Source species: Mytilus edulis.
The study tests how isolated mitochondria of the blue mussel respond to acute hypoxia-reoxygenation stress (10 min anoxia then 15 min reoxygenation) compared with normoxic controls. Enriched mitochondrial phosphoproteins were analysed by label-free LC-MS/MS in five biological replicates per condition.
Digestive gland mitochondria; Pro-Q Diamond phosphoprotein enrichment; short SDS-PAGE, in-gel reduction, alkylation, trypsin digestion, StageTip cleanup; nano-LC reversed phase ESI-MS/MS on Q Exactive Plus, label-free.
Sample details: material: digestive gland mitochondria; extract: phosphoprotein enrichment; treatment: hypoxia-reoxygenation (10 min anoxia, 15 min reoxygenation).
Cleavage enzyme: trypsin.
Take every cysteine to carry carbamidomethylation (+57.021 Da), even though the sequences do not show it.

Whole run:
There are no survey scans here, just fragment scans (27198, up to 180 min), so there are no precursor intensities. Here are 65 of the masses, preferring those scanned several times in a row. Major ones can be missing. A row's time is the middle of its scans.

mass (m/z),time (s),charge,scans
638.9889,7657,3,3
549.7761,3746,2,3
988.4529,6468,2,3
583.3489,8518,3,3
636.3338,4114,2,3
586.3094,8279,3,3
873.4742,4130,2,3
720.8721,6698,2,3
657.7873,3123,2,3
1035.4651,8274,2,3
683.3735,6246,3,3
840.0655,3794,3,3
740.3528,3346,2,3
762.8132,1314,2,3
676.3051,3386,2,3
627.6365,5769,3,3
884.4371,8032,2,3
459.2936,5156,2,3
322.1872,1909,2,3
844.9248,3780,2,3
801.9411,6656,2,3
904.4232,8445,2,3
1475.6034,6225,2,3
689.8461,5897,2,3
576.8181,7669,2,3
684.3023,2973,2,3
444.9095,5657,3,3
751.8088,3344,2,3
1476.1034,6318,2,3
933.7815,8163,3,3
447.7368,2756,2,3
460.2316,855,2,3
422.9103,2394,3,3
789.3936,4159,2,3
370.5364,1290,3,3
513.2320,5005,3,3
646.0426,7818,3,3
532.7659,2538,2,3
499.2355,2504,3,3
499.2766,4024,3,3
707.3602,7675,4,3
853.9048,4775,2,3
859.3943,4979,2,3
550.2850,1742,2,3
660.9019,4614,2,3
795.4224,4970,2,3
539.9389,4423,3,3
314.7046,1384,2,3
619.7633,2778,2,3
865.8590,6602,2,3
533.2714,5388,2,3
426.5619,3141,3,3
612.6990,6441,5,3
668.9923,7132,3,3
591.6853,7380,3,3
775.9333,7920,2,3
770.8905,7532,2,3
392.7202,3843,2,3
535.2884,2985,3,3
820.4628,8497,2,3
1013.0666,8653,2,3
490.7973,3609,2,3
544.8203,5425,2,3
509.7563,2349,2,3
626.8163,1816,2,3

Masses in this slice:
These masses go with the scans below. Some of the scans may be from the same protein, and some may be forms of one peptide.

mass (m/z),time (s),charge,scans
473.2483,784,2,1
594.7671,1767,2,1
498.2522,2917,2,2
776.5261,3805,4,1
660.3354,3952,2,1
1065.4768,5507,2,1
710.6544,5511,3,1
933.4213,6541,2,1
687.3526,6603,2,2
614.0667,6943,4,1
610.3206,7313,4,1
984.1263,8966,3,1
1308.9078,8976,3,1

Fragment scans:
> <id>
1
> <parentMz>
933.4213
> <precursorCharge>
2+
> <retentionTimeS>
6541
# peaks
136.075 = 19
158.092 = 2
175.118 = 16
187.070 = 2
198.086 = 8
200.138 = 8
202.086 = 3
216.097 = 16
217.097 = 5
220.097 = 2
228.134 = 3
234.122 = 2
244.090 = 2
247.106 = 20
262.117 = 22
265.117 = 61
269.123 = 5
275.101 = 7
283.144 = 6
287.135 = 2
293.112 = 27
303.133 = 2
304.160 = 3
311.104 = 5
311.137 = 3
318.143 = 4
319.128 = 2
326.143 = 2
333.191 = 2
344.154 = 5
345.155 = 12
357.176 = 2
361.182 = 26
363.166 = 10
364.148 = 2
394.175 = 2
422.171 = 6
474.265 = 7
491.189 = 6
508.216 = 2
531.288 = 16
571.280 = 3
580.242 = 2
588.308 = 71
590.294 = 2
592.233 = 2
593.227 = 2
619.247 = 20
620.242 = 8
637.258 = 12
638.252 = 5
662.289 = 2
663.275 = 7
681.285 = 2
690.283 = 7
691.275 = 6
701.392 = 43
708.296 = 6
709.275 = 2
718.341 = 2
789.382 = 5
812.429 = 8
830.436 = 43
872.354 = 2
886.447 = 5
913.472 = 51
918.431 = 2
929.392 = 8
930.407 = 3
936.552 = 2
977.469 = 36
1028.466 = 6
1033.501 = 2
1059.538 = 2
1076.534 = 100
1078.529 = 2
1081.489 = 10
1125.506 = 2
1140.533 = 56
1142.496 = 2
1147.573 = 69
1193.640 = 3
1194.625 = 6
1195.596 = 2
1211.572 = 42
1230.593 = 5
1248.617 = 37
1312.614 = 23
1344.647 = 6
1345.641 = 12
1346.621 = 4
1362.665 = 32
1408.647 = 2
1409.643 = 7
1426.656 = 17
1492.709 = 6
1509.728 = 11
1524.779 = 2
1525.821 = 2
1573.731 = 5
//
Interpreted peaks: 175.118 = y1 +R, 304.160 = y2 +E, 361.182 = y3 +G, 474.265 = y4 +L, 531.288 = y5 +G, 588.308 = y6 +G, 701.392 = y7 +L, 830.436 = y8 +E, 977.469 = y9 +M[+15.9949], 1140.533 = y10 +Y, 1211.572 = y11 +A, 1312.614 = y12 +T, 1426.656 = y13 +N, 1573.731 = y14 +F, 293.112 = b2 +EY, 158.092 = y1-NH3, 287.135 = y2-NH3, 344.154 = y3-NH3, 571.280 = y6-NH3, 812.429 = y8-H2O, 913.472 = y9-CH4SO, 1076.534 = y10-CH4SO, 1147.573 = y11-CH4SO, 1248.617 = y12-CH4SO, 1362.665 = y13-CH4SO, 1408.647 = y13-H2O, 1409.643 = y13-NH3, 1509.728 = y14-CH4SO, 275.101 = b2-H2O, 422.171 = b3-H2O, 637.258 = b5-H2O, 638.252 = b5-NH3, 708.296 = b6-H2O, 709.275 = b6-NH3, 872.354 = b7-NH3, 265.117 = a2, 187.070 = GE internal, 198.086 = NT-H2O internal, 216.097 = NT internal, 228.134 = LGG internal, 234.122 = FN-CO internal, 262.117 = FN internal, 283.144 = YF-CO internal, 311.104 = YM[+15.9949] internal, 311.137 = YF internal, 345.155 = FNT-H2O internal, 357.176 = ELGG internal, 363.166 = FNT internal, 136.075 = imm(Y)
Proposed peptides: {"EYFNTAYM[+15.9949]ELGGLGER": "high, 99%"}
From: Sodium/potassium-transporting ATPase subunit alpha (MEDL_12632, A0A8S3QQF6)

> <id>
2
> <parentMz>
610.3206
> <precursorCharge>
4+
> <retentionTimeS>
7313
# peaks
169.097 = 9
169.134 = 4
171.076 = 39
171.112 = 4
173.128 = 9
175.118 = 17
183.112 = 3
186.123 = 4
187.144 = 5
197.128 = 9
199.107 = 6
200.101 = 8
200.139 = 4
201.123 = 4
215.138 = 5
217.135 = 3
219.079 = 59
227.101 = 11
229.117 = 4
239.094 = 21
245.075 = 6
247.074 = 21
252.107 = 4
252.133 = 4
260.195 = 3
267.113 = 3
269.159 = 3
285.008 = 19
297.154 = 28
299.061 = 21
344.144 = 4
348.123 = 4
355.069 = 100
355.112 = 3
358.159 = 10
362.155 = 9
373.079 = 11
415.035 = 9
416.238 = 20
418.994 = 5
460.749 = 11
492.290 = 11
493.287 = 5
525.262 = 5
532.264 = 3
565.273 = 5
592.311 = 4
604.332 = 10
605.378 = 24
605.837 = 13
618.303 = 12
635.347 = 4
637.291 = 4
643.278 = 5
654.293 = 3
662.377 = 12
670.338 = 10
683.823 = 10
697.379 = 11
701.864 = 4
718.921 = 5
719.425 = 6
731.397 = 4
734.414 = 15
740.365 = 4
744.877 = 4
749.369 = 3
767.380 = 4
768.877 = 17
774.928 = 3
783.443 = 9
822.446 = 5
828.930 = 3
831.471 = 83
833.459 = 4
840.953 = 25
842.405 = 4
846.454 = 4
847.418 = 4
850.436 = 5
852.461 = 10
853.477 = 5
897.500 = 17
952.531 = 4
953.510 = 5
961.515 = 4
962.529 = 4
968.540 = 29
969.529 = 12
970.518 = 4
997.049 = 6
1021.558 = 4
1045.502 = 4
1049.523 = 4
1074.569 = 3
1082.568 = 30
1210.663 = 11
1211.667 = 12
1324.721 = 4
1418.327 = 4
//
Interpreted peaks: 175.118 = y1 +R, 492.290 = y4 +VFA, 605.378 = y5 +I, 734.414 = y6 +E, 831.471 = y7 +P, 416.238 = y7²⁺, 968.540 = y8 +H, 1082.568 = y9 +N, 1210.663 = y10 +K, 605.837 = y10²⁺, 662.377 = y11²⁺ +L, 718.921 = y12²⁺ +I, 783.443 = y13²⁺ +E, 840.953 = y14²⁺ +D, 897.500 = y15²⁺ +I, 961.515 = y16²⁺ +Q, 997.049 = y17²⁺ +A, 697.379 = y18³⁺ +P, 247.074 = b2 +DM, 348.123 = b3 +T, 774.928 = y13-NH3²⁺, 952.531 = y16-H2O²⁺, 219.079 = a2, 169.097 = PA internal, 171.112 = TP-CO internal, 199.107 = TP internal, 200.101 = AQ internal, 201.123 = ID-CO internal, 227.101 = PE internal, 229.117 = ID internal, 245.075 = DE internal, 252.107 = NH internal, 297.154 = PAQ internal, 358.159 = IDE internal, 493.287 = LKNH internal, 525.262 = PAQID internal, 719.425 = y12²⁺ 13C, 1211.667 = y10 13C
Proposed peptides: {"DMTPAQIDEILKNHPEIVFAR via the M+1 peak": "high, 99%"}
From: Sodium/potassium-transporting ATPase subunit alpha (MEDL_12632, A0A8S3QQF6)

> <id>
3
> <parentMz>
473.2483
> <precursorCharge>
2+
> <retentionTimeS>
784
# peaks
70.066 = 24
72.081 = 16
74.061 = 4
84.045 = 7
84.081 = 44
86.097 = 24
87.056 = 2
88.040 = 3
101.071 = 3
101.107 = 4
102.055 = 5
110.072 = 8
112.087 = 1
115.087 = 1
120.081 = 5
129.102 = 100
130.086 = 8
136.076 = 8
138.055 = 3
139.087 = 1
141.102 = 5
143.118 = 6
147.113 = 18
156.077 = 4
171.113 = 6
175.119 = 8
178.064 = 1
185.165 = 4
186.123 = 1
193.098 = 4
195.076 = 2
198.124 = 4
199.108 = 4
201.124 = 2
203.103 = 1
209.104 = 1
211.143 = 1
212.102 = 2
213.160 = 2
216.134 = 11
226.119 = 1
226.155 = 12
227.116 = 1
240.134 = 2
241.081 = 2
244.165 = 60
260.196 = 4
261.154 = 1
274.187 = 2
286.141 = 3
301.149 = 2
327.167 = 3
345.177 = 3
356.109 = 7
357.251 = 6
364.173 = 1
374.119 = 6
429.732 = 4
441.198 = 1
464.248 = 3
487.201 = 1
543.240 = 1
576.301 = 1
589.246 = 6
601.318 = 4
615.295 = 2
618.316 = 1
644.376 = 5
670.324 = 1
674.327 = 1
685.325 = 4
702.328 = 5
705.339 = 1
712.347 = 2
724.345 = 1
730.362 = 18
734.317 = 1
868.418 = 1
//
Interpreted peaks: 147.113 = y1 +K, 260.196 = y2 +L, 357.251 = y3 +P, 601.318 = y5 +DE, 730.362 = y6 +E, 429.732 = y7²⁺ +K, 216.134 = b2 +SK, 345.177 = b3 +E, 589.246 = b5 +DE, 129.102 = y1-H2O, 130.086 = y1-NH3, 712.347 = y6-H2O, 198.124 = b2-H2O, 199.108 = b2-NH3, 327.167 = b3-H2O, 356.109 = EDE-H2O internal, 374.119 = EDE internal, 70.066 = imm(P), 84.045 = imm(E-H2O), 84.081 = imm(K-NH3), 86.097 = imm(L/I), 88.040 = imm(D), 101.107 = imm(K), 102.055 = imm(E)
Proposed peptides: {"SKEDEPLK": "low, 50%", "SKDEEPLK": "very low, 25%"}
Two adjacent residues could be the other way round.

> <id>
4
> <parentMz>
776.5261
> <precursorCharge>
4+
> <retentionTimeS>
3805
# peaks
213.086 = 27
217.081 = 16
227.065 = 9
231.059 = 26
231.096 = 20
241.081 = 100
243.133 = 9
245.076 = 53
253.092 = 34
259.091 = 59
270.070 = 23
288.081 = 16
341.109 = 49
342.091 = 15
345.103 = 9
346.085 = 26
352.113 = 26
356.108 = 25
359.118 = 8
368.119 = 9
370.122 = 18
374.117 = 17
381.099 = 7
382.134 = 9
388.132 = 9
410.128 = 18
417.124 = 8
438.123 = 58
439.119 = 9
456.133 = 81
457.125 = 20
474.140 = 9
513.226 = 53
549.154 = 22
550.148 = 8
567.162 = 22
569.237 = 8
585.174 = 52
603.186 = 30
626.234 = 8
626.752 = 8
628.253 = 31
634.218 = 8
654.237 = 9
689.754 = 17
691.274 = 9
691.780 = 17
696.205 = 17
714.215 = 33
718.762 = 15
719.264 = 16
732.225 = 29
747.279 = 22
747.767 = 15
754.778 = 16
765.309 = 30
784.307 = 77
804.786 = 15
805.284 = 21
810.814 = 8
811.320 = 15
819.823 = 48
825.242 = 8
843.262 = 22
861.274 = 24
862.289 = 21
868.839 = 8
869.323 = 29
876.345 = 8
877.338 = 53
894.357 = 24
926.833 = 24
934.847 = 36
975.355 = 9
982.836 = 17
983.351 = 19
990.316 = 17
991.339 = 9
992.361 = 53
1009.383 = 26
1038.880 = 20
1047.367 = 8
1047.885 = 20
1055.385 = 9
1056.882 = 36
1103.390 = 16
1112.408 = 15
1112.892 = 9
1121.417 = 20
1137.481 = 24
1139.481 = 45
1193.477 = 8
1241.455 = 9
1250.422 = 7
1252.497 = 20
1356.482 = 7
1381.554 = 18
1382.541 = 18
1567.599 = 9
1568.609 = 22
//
Interpreted peaks: nothing assigned
Proposed peptides: unknown

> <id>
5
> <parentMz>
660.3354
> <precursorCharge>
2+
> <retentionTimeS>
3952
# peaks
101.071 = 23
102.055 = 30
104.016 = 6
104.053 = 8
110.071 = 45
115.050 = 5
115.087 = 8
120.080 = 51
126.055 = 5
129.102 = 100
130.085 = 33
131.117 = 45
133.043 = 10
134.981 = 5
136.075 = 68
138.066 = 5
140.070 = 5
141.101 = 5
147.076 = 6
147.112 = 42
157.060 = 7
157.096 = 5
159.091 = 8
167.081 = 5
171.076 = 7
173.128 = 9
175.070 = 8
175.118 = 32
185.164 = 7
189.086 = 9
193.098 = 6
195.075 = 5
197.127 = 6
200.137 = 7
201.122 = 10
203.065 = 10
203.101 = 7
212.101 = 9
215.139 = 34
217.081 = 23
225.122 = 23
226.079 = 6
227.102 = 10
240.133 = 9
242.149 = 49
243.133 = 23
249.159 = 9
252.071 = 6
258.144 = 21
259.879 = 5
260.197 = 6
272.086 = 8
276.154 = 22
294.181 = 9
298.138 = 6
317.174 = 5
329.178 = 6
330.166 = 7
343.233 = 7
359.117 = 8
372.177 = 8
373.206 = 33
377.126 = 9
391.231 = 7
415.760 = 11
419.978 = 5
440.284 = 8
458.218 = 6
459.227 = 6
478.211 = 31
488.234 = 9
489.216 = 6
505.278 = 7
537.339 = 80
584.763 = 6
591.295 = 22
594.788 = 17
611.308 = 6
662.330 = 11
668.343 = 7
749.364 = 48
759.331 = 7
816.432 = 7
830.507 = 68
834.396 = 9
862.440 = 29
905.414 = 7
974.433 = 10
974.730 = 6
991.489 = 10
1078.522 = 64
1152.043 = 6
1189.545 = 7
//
Interpreted peaks: 147.112 = y1 +K, 276.154 = y2 +E, 478.211 = y4 +SD, 591.295 = y5 +L, 662.330 = y6 +A, 749.364 = y7 +S, 862.440 = y8 +I, 991.489 = y9 +E, 1078.522 = y10 +S, 242.149 = b2 +LQ, 329.178 = b3 +S, 458.218 = b4 +E, 129.102 = y1-H2O, 130.085 = y1-NH3, 258.144 = y2-H2O, 1189.545 = y11-NH3, 594.788 = y11-H2O²⁺, 225.122 = b2-NH3, 330.166 = SEI internal, 101.071 = imm(Q), 102.055 = imm(E)
Proposed peptides: {"LQSEISALSDEK": "high, 99%"}
From: PH domain-containing protein (MEDL_31918, A0A8S3SN12)

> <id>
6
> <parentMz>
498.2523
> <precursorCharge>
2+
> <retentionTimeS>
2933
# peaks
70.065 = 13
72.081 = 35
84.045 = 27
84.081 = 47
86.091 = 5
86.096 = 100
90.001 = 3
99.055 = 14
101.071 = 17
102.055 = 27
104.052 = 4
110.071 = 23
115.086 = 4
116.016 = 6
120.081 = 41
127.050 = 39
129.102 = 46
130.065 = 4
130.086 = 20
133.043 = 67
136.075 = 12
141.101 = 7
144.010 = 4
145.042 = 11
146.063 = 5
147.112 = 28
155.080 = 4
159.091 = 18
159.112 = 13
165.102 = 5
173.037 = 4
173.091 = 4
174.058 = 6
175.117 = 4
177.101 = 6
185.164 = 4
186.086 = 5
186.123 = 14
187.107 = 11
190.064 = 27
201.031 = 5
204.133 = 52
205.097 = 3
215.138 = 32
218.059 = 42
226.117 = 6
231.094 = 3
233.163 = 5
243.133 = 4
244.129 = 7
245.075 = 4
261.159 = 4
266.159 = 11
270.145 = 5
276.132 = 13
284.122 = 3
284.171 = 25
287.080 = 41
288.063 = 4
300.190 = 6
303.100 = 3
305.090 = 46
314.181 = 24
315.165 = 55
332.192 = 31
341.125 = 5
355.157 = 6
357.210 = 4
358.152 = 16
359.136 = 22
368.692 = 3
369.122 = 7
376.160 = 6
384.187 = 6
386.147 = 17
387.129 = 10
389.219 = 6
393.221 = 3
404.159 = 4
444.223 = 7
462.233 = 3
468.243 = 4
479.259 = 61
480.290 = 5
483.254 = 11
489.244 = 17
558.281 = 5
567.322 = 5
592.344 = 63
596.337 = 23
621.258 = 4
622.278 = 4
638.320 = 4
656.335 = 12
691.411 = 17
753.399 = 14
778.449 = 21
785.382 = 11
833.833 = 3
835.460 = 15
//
Interpreted peaks: 147.112 = y1 +K, 204.133 = y2 +G, 332.192 = y3 +Q, 479.259 = y4 +F, 592.344 = y5 +L, 691.411 = y6 +V, 778.449 = y7 +S, 835.460 = y8 +G, 218.059 = b2 +CG, 305.090 = b3 +S, 404.159 = b4 +V, 129.102 = y1-H2O, 130.086 = y1-NH3, 186.123 = y2-H2O, 187.107 = y2-NH3, 314.181 = y3-H2O, 315.165 = y3-NH3, 462.233 = y4-NH3, 287.080 = b3-H2O, 386.147 = b4-H2O, 133.043 = a1, 190.064 = a2, 376.160 = a4, 489.244 = precursor-H2O²⁺, 186.086 = QG internal, 226.117 = GSV-H2O internal, 233.163 = LF-CO internal, 244.129 = GSV internal, 261.159 = LF internal, 276.132 = FQ internal, 300.190 = SVL internal, 357.210 = GSVL internal, 389.219 = LFQ internal, 72.081 = imm(V), 84.045 = imm(Q-NH3), 84.081 = imm(K-NH3), 86.096 = imm(L/I), 101.071 = imm(Q), 120.081 = imm(F)
Proposed peptides: {"CGSVLFQGK": "high, 99%"}
From: Sodium/potassium-transporting ATPase subunit alpha (MEDL_12632, A0A8S3QQF6)

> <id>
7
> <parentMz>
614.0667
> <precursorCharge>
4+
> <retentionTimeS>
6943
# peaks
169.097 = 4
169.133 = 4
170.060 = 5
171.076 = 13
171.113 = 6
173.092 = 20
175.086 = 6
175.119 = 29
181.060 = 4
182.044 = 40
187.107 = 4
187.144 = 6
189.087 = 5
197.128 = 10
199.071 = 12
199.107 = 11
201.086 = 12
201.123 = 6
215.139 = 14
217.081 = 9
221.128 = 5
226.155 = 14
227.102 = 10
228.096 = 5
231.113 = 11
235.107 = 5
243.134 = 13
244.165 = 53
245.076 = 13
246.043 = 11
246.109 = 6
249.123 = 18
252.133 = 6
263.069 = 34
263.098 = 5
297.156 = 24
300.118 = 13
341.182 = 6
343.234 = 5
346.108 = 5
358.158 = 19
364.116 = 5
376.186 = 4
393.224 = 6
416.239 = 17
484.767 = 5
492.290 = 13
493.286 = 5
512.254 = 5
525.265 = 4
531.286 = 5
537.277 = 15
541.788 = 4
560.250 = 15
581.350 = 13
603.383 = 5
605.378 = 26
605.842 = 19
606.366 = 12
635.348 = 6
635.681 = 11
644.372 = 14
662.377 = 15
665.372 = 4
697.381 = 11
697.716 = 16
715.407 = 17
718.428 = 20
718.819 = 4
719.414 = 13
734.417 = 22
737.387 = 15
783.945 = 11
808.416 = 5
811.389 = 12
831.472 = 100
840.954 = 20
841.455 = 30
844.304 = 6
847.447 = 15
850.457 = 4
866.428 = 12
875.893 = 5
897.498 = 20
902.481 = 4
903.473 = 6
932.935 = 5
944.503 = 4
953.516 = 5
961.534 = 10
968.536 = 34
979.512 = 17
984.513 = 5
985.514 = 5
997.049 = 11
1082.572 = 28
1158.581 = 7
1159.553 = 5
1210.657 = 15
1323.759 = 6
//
Interpreted peaks: 175.119 = y1 +R, 393.224 = y3 +FA, 492.290 = y4 +V, 605.378 = y5 +I, 734.417 = y6 +E, 831.472 = y7 +P, 416.239 = y7²⁺, 968.536 = y8 +H, 484.767 = y8²⁺, 1082.572 = y9 +N, 541.788 = y9²⁺, 1210.657 = y10 +K, 605.842 = y10²⁺, 1323.759 = y11 +L, 662.377 = y11²⁺, 840.954 = y14²⁺ +DEI, 897.498 = y15²⁺ +I, 961.534 = y16²⁺ +Q, 997.049 = y17²⁺ +A, 697.381 = y18³⁺ +P, 263.069 = b2 +DM[+15.9949], 364.116 = b3 +T, 199.071 = b2-CH4SO, 300.118 = b3-CH4SO, 346.108 = b3-H2O, 297.156 = PAQ internal, 358.158 = IDE internal, 493.286 = LKNH internal, 525.265 = PAQID internal, 697.716 = y18³⁺ 13C, 841.455 = y14²⁺ 13C
Proposed peptides: {"DM[+15.9949]TPAQIDEILKNHPEIVFAR": "high, 99%"}
From: Sodium/potassium-transporting ATPase subunit alpha (MEDL_12632, A0A8S3QQF6)

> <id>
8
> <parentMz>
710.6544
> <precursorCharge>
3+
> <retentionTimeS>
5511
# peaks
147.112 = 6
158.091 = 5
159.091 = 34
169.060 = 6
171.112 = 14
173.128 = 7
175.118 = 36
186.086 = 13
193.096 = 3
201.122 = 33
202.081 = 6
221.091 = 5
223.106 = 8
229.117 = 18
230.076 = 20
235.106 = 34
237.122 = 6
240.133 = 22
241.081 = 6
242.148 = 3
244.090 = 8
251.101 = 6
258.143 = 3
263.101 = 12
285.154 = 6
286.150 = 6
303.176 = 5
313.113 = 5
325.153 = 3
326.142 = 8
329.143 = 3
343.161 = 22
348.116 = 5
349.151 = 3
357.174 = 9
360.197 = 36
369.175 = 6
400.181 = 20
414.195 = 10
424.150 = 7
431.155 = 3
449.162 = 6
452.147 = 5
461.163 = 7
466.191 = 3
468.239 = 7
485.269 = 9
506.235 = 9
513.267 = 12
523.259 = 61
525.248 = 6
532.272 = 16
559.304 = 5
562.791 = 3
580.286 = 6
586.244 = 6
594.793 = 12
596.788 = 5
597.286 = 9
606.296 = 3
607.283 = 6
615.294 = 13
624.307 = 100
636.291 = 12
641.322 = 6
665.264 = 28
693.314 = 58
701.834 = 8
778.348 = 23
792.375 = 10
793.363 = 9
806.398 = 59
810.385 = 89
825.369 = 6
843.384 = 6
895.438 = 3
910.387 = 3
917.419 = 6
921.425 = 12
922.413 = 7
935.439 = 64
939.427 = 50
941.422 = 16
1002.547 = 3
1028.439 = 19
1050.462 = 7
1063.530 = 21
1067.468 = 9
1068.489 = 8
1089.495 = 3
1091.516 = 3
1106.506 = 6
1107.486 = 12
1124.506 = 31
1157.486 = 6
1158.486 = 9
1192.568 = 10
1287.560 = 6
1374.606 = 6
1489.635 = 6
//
Interpreted peaks: 175.118 = y1 +R, 303.176 = y2 +Q, 360.197 = y3 +G, 523.259 = y4 +Y, 624.307 = y5 +T, 810.385 = y6 +W, 939.427 = y7 +E, 1124.506 = y9 +GQ, 1287.560 = y10 +Y, 1374.606 = y11 +S, 1489.635 = y12 +D, 171.112 = b2 +AV, 285.154 = b3 +N, 400.181 = b4 +D, 513.267 = b5 +L, 641.322 = b6 +Q, 843.384 = b8 +DS, 158.091 = y1-NH3, 286.150 = y2-NH3, 506.235 = y4-NH3, 606.296 = y5-H2O, 607.283 = y5-NH3, 792.375 = y6-H2O, 793.363 = y6-NH3, 921.425 = y7-H2O, 1050.462 = y8-NH3, 1106.506 = y9-H2O, 1107.486 = y9-NH3, 825.369 = b8-H2O, 485.269 = a5, 186.086 = GQ internal, 193.096 = YG-CO internal, 201.122 = DL-CO internal, 202.081 = ND-CO internal, 221.091 = YG internal, 223.106 = SY-CO internal, 229.117 = DL internal, 230.076 = ND internal, 242.148 = LQ internal, 244.090 = QD internal, 251.101 = SY internal, 329.143 = VND internal, 343.161 = NDL internal, 349.151 = YGQ internal, 357.174 = DLQ internal, 159.091 = imm(W)
Proposed peptides: {"AVNDLQDSYGQEWTYGQR": "high, 99%"}
From: Sodium/potassium-transporting ATPase subunit alpha (MEDL_12632, A0A8S3QQF6)

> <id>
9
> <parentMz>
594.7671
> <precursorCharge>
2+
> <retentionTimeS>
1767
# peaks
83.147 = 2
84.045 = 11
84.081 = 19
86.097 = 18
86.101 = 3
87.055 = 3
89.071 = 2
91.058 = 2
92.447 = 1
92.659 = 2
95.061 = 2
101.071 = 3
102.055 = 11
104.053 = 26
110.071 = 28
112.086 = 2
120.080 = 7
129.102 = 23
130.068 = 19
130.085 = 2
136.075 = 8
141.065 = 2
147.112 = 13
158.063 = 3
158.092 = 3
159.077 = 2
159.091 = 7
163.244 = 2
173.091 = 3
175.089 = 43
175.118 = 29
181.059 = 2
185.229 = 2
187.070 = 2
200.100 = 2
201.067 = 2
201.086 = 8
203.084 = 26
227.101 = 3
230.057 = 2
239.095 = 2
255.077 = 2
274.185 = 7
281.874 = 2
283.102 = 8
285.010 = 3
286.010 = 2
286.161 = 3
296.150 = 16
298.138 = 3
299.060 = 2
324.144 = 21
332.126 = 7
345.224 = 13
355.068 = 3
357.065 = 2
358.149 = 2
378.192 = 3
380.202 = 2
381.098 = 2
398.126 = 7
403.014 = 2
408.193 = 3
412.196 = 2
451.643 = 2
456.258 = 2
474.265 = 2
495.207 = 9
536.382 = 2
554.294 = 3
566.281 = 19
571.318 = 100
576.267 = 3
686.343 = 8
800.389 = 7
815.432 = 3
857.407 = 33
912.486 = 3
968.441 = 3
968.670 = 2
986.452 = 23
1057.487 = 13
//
Interpreted peaks: 175.118 = y1 +R, 274.185 = y2 +V, 345.224 = y3 +A, 474.265 = y4 +E, 571.318 = y5 +P, 286.161 = y5²⁺, 686.343 = y6 +D, 800.389 = y7 +N, 857.407 = y8 +G, 986.452 = y9 +E, 1057.487 = y10 +A, 203.084 = b2 +MA, 332.126 = b3 +E, 158.092 = y1-NH3, 456.258 = y4-H2O, 554.294 = y5-NH3, 968.441 = y9-H2O, 175.089 = a2, 159.077 = EG-CO internal, 173.091 = AE-CO internal, 187.070 = EG internal, 201.086 = AE internal, 227.101 = PE internal, 298.138 = PEA internal, 84.045 = imm(E-H2O), 87.055 = imm(N), 102.055 = imm(E), 104.053 = imm(M), 112.086 = imm(R-NH3)
Proposed peptides: {"MAEGNDPEAVR": "high, 99%"}
From: Stress-induced-phosphoprotein 1 (MEDL_42890, A0A8S3T947)

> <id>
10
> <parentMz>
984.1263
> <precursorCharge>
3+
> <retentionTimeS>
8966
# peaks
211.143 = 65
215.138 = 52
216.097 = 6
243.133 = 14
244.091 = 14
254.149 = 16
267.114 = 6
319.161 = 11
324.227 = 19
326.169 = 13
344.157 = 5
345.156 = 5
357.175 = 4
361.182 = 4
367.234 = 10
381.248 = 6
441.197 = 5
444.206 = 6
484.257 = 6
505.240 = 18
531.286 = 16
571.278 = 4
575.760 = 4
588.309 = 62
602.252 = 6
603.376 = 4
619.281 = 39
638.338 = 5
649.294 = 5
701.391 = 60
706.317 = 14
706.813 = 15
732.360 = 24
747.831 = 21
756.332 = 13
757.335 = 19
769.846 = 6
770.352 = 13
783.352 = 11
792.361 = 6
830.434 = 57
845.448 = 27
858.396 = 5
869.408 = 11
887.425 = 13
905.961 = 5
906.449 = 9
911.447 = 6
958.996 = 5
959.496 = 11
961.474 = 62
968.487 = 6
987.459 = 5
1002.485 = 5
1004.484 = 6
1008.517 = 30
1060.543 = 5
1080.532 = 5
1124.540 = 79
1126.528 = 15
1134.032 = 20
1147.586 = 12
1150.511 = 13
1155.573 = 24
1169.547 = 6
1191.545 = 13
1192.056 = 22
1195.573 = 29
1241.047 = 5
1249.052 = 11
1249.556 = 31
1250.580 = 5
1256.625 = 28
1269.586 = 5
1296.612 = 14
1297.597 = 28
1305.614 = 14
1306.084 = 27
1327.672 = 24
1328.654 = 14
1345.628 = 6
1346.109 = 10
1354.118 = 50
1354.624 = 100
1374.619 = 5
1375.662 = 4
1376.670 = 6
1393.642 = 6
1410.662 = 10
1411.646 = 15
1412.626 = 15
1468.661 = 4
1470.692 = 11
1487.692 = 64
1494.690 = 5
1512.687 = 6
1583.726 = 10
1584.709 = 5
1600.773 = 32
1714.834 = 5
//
Interpreted peaks: 361.182 = y3 +GER, 531.286 = y5 +GL, 588.309 = y6 +G, 701.391 = y7 +L, 830.434 = y8 +E, 961.474 = y9 +M, 1124.540 = y10 +Y, 1195.573 = y11 +A, 1296.612 = y12 +T, 1410.662 = y13 +N, 1134.032 = y19²⁺, 1191.545 = y20²⁺ +D, 1249.052 = y21²⁺ +D, 1354.118 = y23²⁺ +PL, 243.133 = b2 +EI, 770.352 = b12²⁺, 344.157 = y3-NH3, 571.278 = y6-NH3, 1393.642 = y13-NH3, 1374.619 = b11-H2O, 215.138 = a2, 324.227 = IPL internal, 326.169 = PLD internal, 357.175 = ELGG internal, 441.197 = PLDD internal, 1192.056 = y20²⁺ 13C, 1249.556 = y21²⁺ 13C, 1354.624 = y23²⁺ 13C
Proposed peptides: {"EIPLDDNFREYFNTAYMELGGLGER via the M+1 peak": "high, 99%"}
From: Sodium/potassium-transporting ATPase subunit alpha (MEDL_12632, A0A8S3QQF6)

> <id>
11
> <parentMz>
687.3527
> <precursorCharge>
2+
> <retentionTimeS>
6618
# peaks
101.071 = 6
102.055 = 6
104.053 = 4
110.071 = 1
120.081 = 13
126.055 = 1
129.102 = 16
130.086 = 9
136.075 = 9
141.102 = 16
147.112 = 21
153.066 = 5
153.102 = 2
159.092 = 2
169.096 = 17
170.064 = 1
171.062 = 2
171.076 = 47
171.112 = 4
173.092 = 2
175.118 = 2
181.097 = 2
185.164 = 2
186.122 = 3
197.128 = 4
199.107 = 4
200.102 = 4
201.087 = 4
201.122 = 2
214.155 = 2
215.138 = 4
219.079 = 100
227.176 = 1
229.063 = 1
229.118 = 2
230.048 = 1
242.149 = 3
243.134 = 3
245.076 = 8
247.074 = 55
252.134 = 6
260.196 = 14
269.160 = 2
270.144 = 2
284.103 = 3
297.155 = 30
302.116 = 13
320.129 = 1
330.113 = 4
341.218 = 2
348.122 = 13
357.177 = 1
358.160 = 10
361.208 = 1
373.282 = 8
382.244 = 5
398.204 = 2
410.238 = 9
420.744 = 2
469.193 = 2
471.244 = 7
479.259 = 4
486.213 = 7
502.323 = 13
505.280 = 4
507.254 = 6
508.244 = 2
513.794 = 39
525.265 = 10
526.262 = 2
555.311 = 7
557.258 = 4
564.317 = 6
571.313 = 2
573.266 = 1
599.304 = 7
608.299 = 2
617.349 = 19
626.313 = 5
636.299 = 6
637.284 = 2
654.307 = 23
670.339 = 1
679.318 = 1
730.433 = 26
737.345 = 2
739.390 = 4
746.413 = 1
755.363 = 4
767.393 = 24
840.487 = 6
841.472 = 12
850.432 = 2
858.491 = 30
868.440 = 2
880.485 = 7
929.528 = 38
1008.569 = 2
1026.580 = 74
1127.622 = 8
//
Interpreted peaks: 147.112 = y1 +K, 260.196 = y2 +L, 373.282 = y3 +I, 502.323 = y4 +E, 617.349 = y5 +D, 730.433 = y6 +I, 858.491 = y7 +Q, 929.528 = y8 +A, 1026.580 = y9 +P, 513.794 = y9²⁺, 1127.622 = y10 +T, 564.317 = y10²⁺, 247.074 = b2 +DM, 348.122 = b3 +T, 129.102 = y1-H2O, 130.086 = y1-NH3, 840.487 = y7-H2O, 841.472 = y7-NH3, 420.744 = y7-H2O²⁺, 1008.569 = y9-H2O, 505.280 = y9-NH3²⁺, 555.311 = y10-H2O²⁺, 229.063 = b2-H2O, 330.113 = b3-H2O, 219.079 = a2, 320.129 = a3, 141.102 = PA-CO internal, 169.096 = PA internal, 171.112 = TP-CO internal, 181.097 = TP-H2O internal, 199.107 = TP internal, 200.102 = AQ internal, 201.122 = ID-CO internal, 214.155 = QI-CO internal, 215.138 = EI-CO internal, 227.176 = IL internal, 229.118 = ID internal, 242.149 = QI internal, 243.134 = EI internal, 245.076 = DE internal, 252.134 = TPA-H2O internal, 270.144 = TPA internal, 297.155 = PAQ internal, 357.177 = QID internal, 358.160 = IDE internal, 398.204 = TPAQ internal, 410.238 = PAQI internal, 471.244 = IDEI internal, 525.265 = PAQID internal, 654.307 = PAQIDE internal, 101.071 = imm(Q), 102.055 = imm(E), 104.053 = imm(M)
Proposed peptides: {"DMTPAQIDEILK": "high, 99%"}
From: Sodium/potassium-transporting ATPase subunit alpha (MEDL_12632, A0A8S3QQF6)

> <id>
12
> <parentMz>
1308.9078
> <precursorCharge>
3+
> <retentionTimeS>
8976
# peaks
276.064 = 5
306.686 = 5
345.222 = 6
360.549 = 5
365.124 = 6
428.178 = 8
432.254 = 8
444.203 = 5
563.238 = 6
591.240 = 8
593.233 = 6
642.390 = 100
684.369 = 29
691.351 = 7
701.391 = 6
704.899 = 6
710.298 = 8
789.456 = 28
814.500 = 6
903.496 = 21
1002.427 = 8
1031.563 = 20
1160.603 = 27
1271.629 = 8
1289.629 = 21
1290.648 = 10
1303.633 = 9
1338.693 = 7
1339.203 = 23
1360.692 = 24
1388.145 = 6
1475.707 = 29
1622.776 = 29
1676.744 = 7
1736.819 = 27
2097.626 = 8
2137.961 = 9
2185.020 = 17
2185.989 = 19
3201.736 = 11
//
Interpreted peaks: 345.222 = y3 +GLR, 432.254 = y4 +S, 642.390 = y6 +PL, 789.456 = y7 +F, 903.496 = y8 +N, 1031.563 = y9 +Q, 1160.603 = y10 +E, 1289.629 = y11 +E, 1360.692 = y12 +A, 1475.707 = y13 +D, 1622.776 = y14 +F, 1736.819 = y15 +N, 2185.020 = y19, 1388.145 = y24²⁺, 1002.427 = b8, 1271.629 = y11-H2O, 276.064 = CD internal, 365.124 = GFC internal, 428.178 = PSDQ internal, 591.240 = PSDQY internal, 710.298 = PMGYNF internal
Proposed peptides: {"VLGFCDYFM[+15.9949]PSDQYPMGYNFDAEEQNFPLSGLR via the M+1 peak": "medium, 75%", "VLGFCDYFMPSDQYPM[+15.9949]GYNFDAEEQNFPLSGLR via the M+1 peak": "very low, 15%"}
Same sequence; the site is what is uncertain.
From: Sodium/potassium-transporting ATPase subunit alpha (MEDL_12632, A0A8S3QQF6)

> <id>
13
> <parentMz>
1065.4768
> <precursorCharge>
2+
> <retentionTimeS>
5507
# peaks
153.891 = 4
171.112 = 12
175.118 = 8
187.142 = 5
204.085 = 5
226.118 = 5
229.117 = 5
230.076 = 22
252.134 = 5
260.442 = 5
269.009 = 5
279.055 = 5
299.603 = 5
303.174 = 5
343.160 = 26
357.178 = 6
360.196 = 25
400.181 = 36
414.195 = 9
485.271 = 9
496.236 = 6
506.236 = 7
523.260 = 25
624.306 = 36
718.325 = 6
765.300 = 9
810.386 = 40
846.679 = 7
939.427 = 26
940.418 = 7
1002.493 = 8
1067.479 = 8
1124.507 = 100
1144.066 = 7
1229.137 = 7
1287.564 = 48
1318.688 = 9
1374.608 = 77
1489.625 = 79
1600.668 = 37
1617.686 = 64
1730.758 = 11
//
Same neutral mass as scan 8, at another charge and at about the same time. Recurring here: scan 8's y4, y5, y6, y7, y9, y10, y11 and y12.
Interpreted peaks: 175.118 = y1 +R, 303.174 = y2 +Q, 360.196 = y3 +G, 523.260 = y4 +Y, 624.306 = y5 +T, 810.386 = y6 +W, 939.427 = y7 +E, 1067.479 = y8 +Q, 1124.507 = y9 +G, 1287.564 = y10 +Y, 1374.608 = y11 +S, 1489.625 = y12 +D, 1617.686 = y13 +Q, 1730.758 = y14 +L, 171.112 = b2 +AV, 400.181 = b4 +ND, 506.236 = y4-NH3, 1600.668 = y13-NH3, 496.236 = b5-NH3, 229.117 = DL internal, 230.076 = ND internal, 343.160 = NDL internal, 357.178 = DLQ internal
Proposed peptides: {"AVNDLQDSYGQEWTYGQR": "high, 99%"}
From: Sodium/potassium-transporting ATPase subunit alpha (MEDL_12632, A0A8S3QQF6)

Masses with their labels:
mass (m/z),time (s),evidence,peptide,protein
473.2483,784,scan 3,SKEDEPLK (uncertain),-
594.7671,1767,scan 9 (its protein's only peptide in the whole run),MAEGNDPEAVR,Stress-induced-phosphoprotein 1 (A0A8S3T947) (rests on one peptide)
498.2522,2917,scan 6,CGSVLFQGK,Sodium/potassium-transporting ATPase subunit alpha (A0A8S3QQF6)
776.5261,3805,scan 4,not assigned,-
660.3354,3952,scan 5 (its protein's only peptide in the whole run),LQSEISALSDEK,PH domain-containing protein (A0A8S3SN12) (rests on one peptide)
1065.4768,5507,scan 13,AVNDLQDSYGQEWTYGQR,Sodium/potassium-transporting ATPase subunit alpha (A0A8S3QQF6)
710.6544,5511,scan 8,AVNDLQDSYGQEWTYGQR,Sodium/potassium-transporting ATPase subunit alpha (A0A8S3QQF6)
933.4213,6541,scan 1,EYFNTAYM[+15.9949]ELGGLGER,Sodium/potassium-transporting ATPase subunit alpha (A0A8S3QQF6)
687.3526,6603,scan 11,DMTPAQIDEILK,Sodium/potassium-transporting ATPase subunit alpha (A0A8S3QQF6)
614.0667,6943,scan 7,DM[+15.9949]TPAQIDEILKNHPEIVFAR,Sodium/potassium-transporting ATPase subunit alpha (A0A8S3QQF6)
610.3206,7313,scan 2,DMTPAQIDEILKNHPEIVFAR via the M+1 peak,Sodium/potassium-transporting ATPase subunit alpha (A0A8S3QQF6)
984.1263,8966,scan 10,EIPLDDNFREYFNTAYMELGGLGER via the M+1 peak,Sodium/potassium-transporting ATPase subunit alpha (A0A8S3QQF6)
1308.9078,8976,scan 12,VLGFCDYFM[+15.9949]PSDQYPMGYNFDAEEQNFPLSGLR via the M+1 peak (site uncertain),Sodium/potassium-transporting ATPase subunit alpha (A0A8S3QQF6)

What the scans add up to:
- Scans 1, 2, 6, 7, 8, 10, 11, 12 and 13: 7 peptides of Sodium/potassium-transporting ATPase subunit alpha (MEDL_12632, A0A8S3QQF6). These scans cover residues 528-594, 682-702 and 904-921 of its 1033 residues.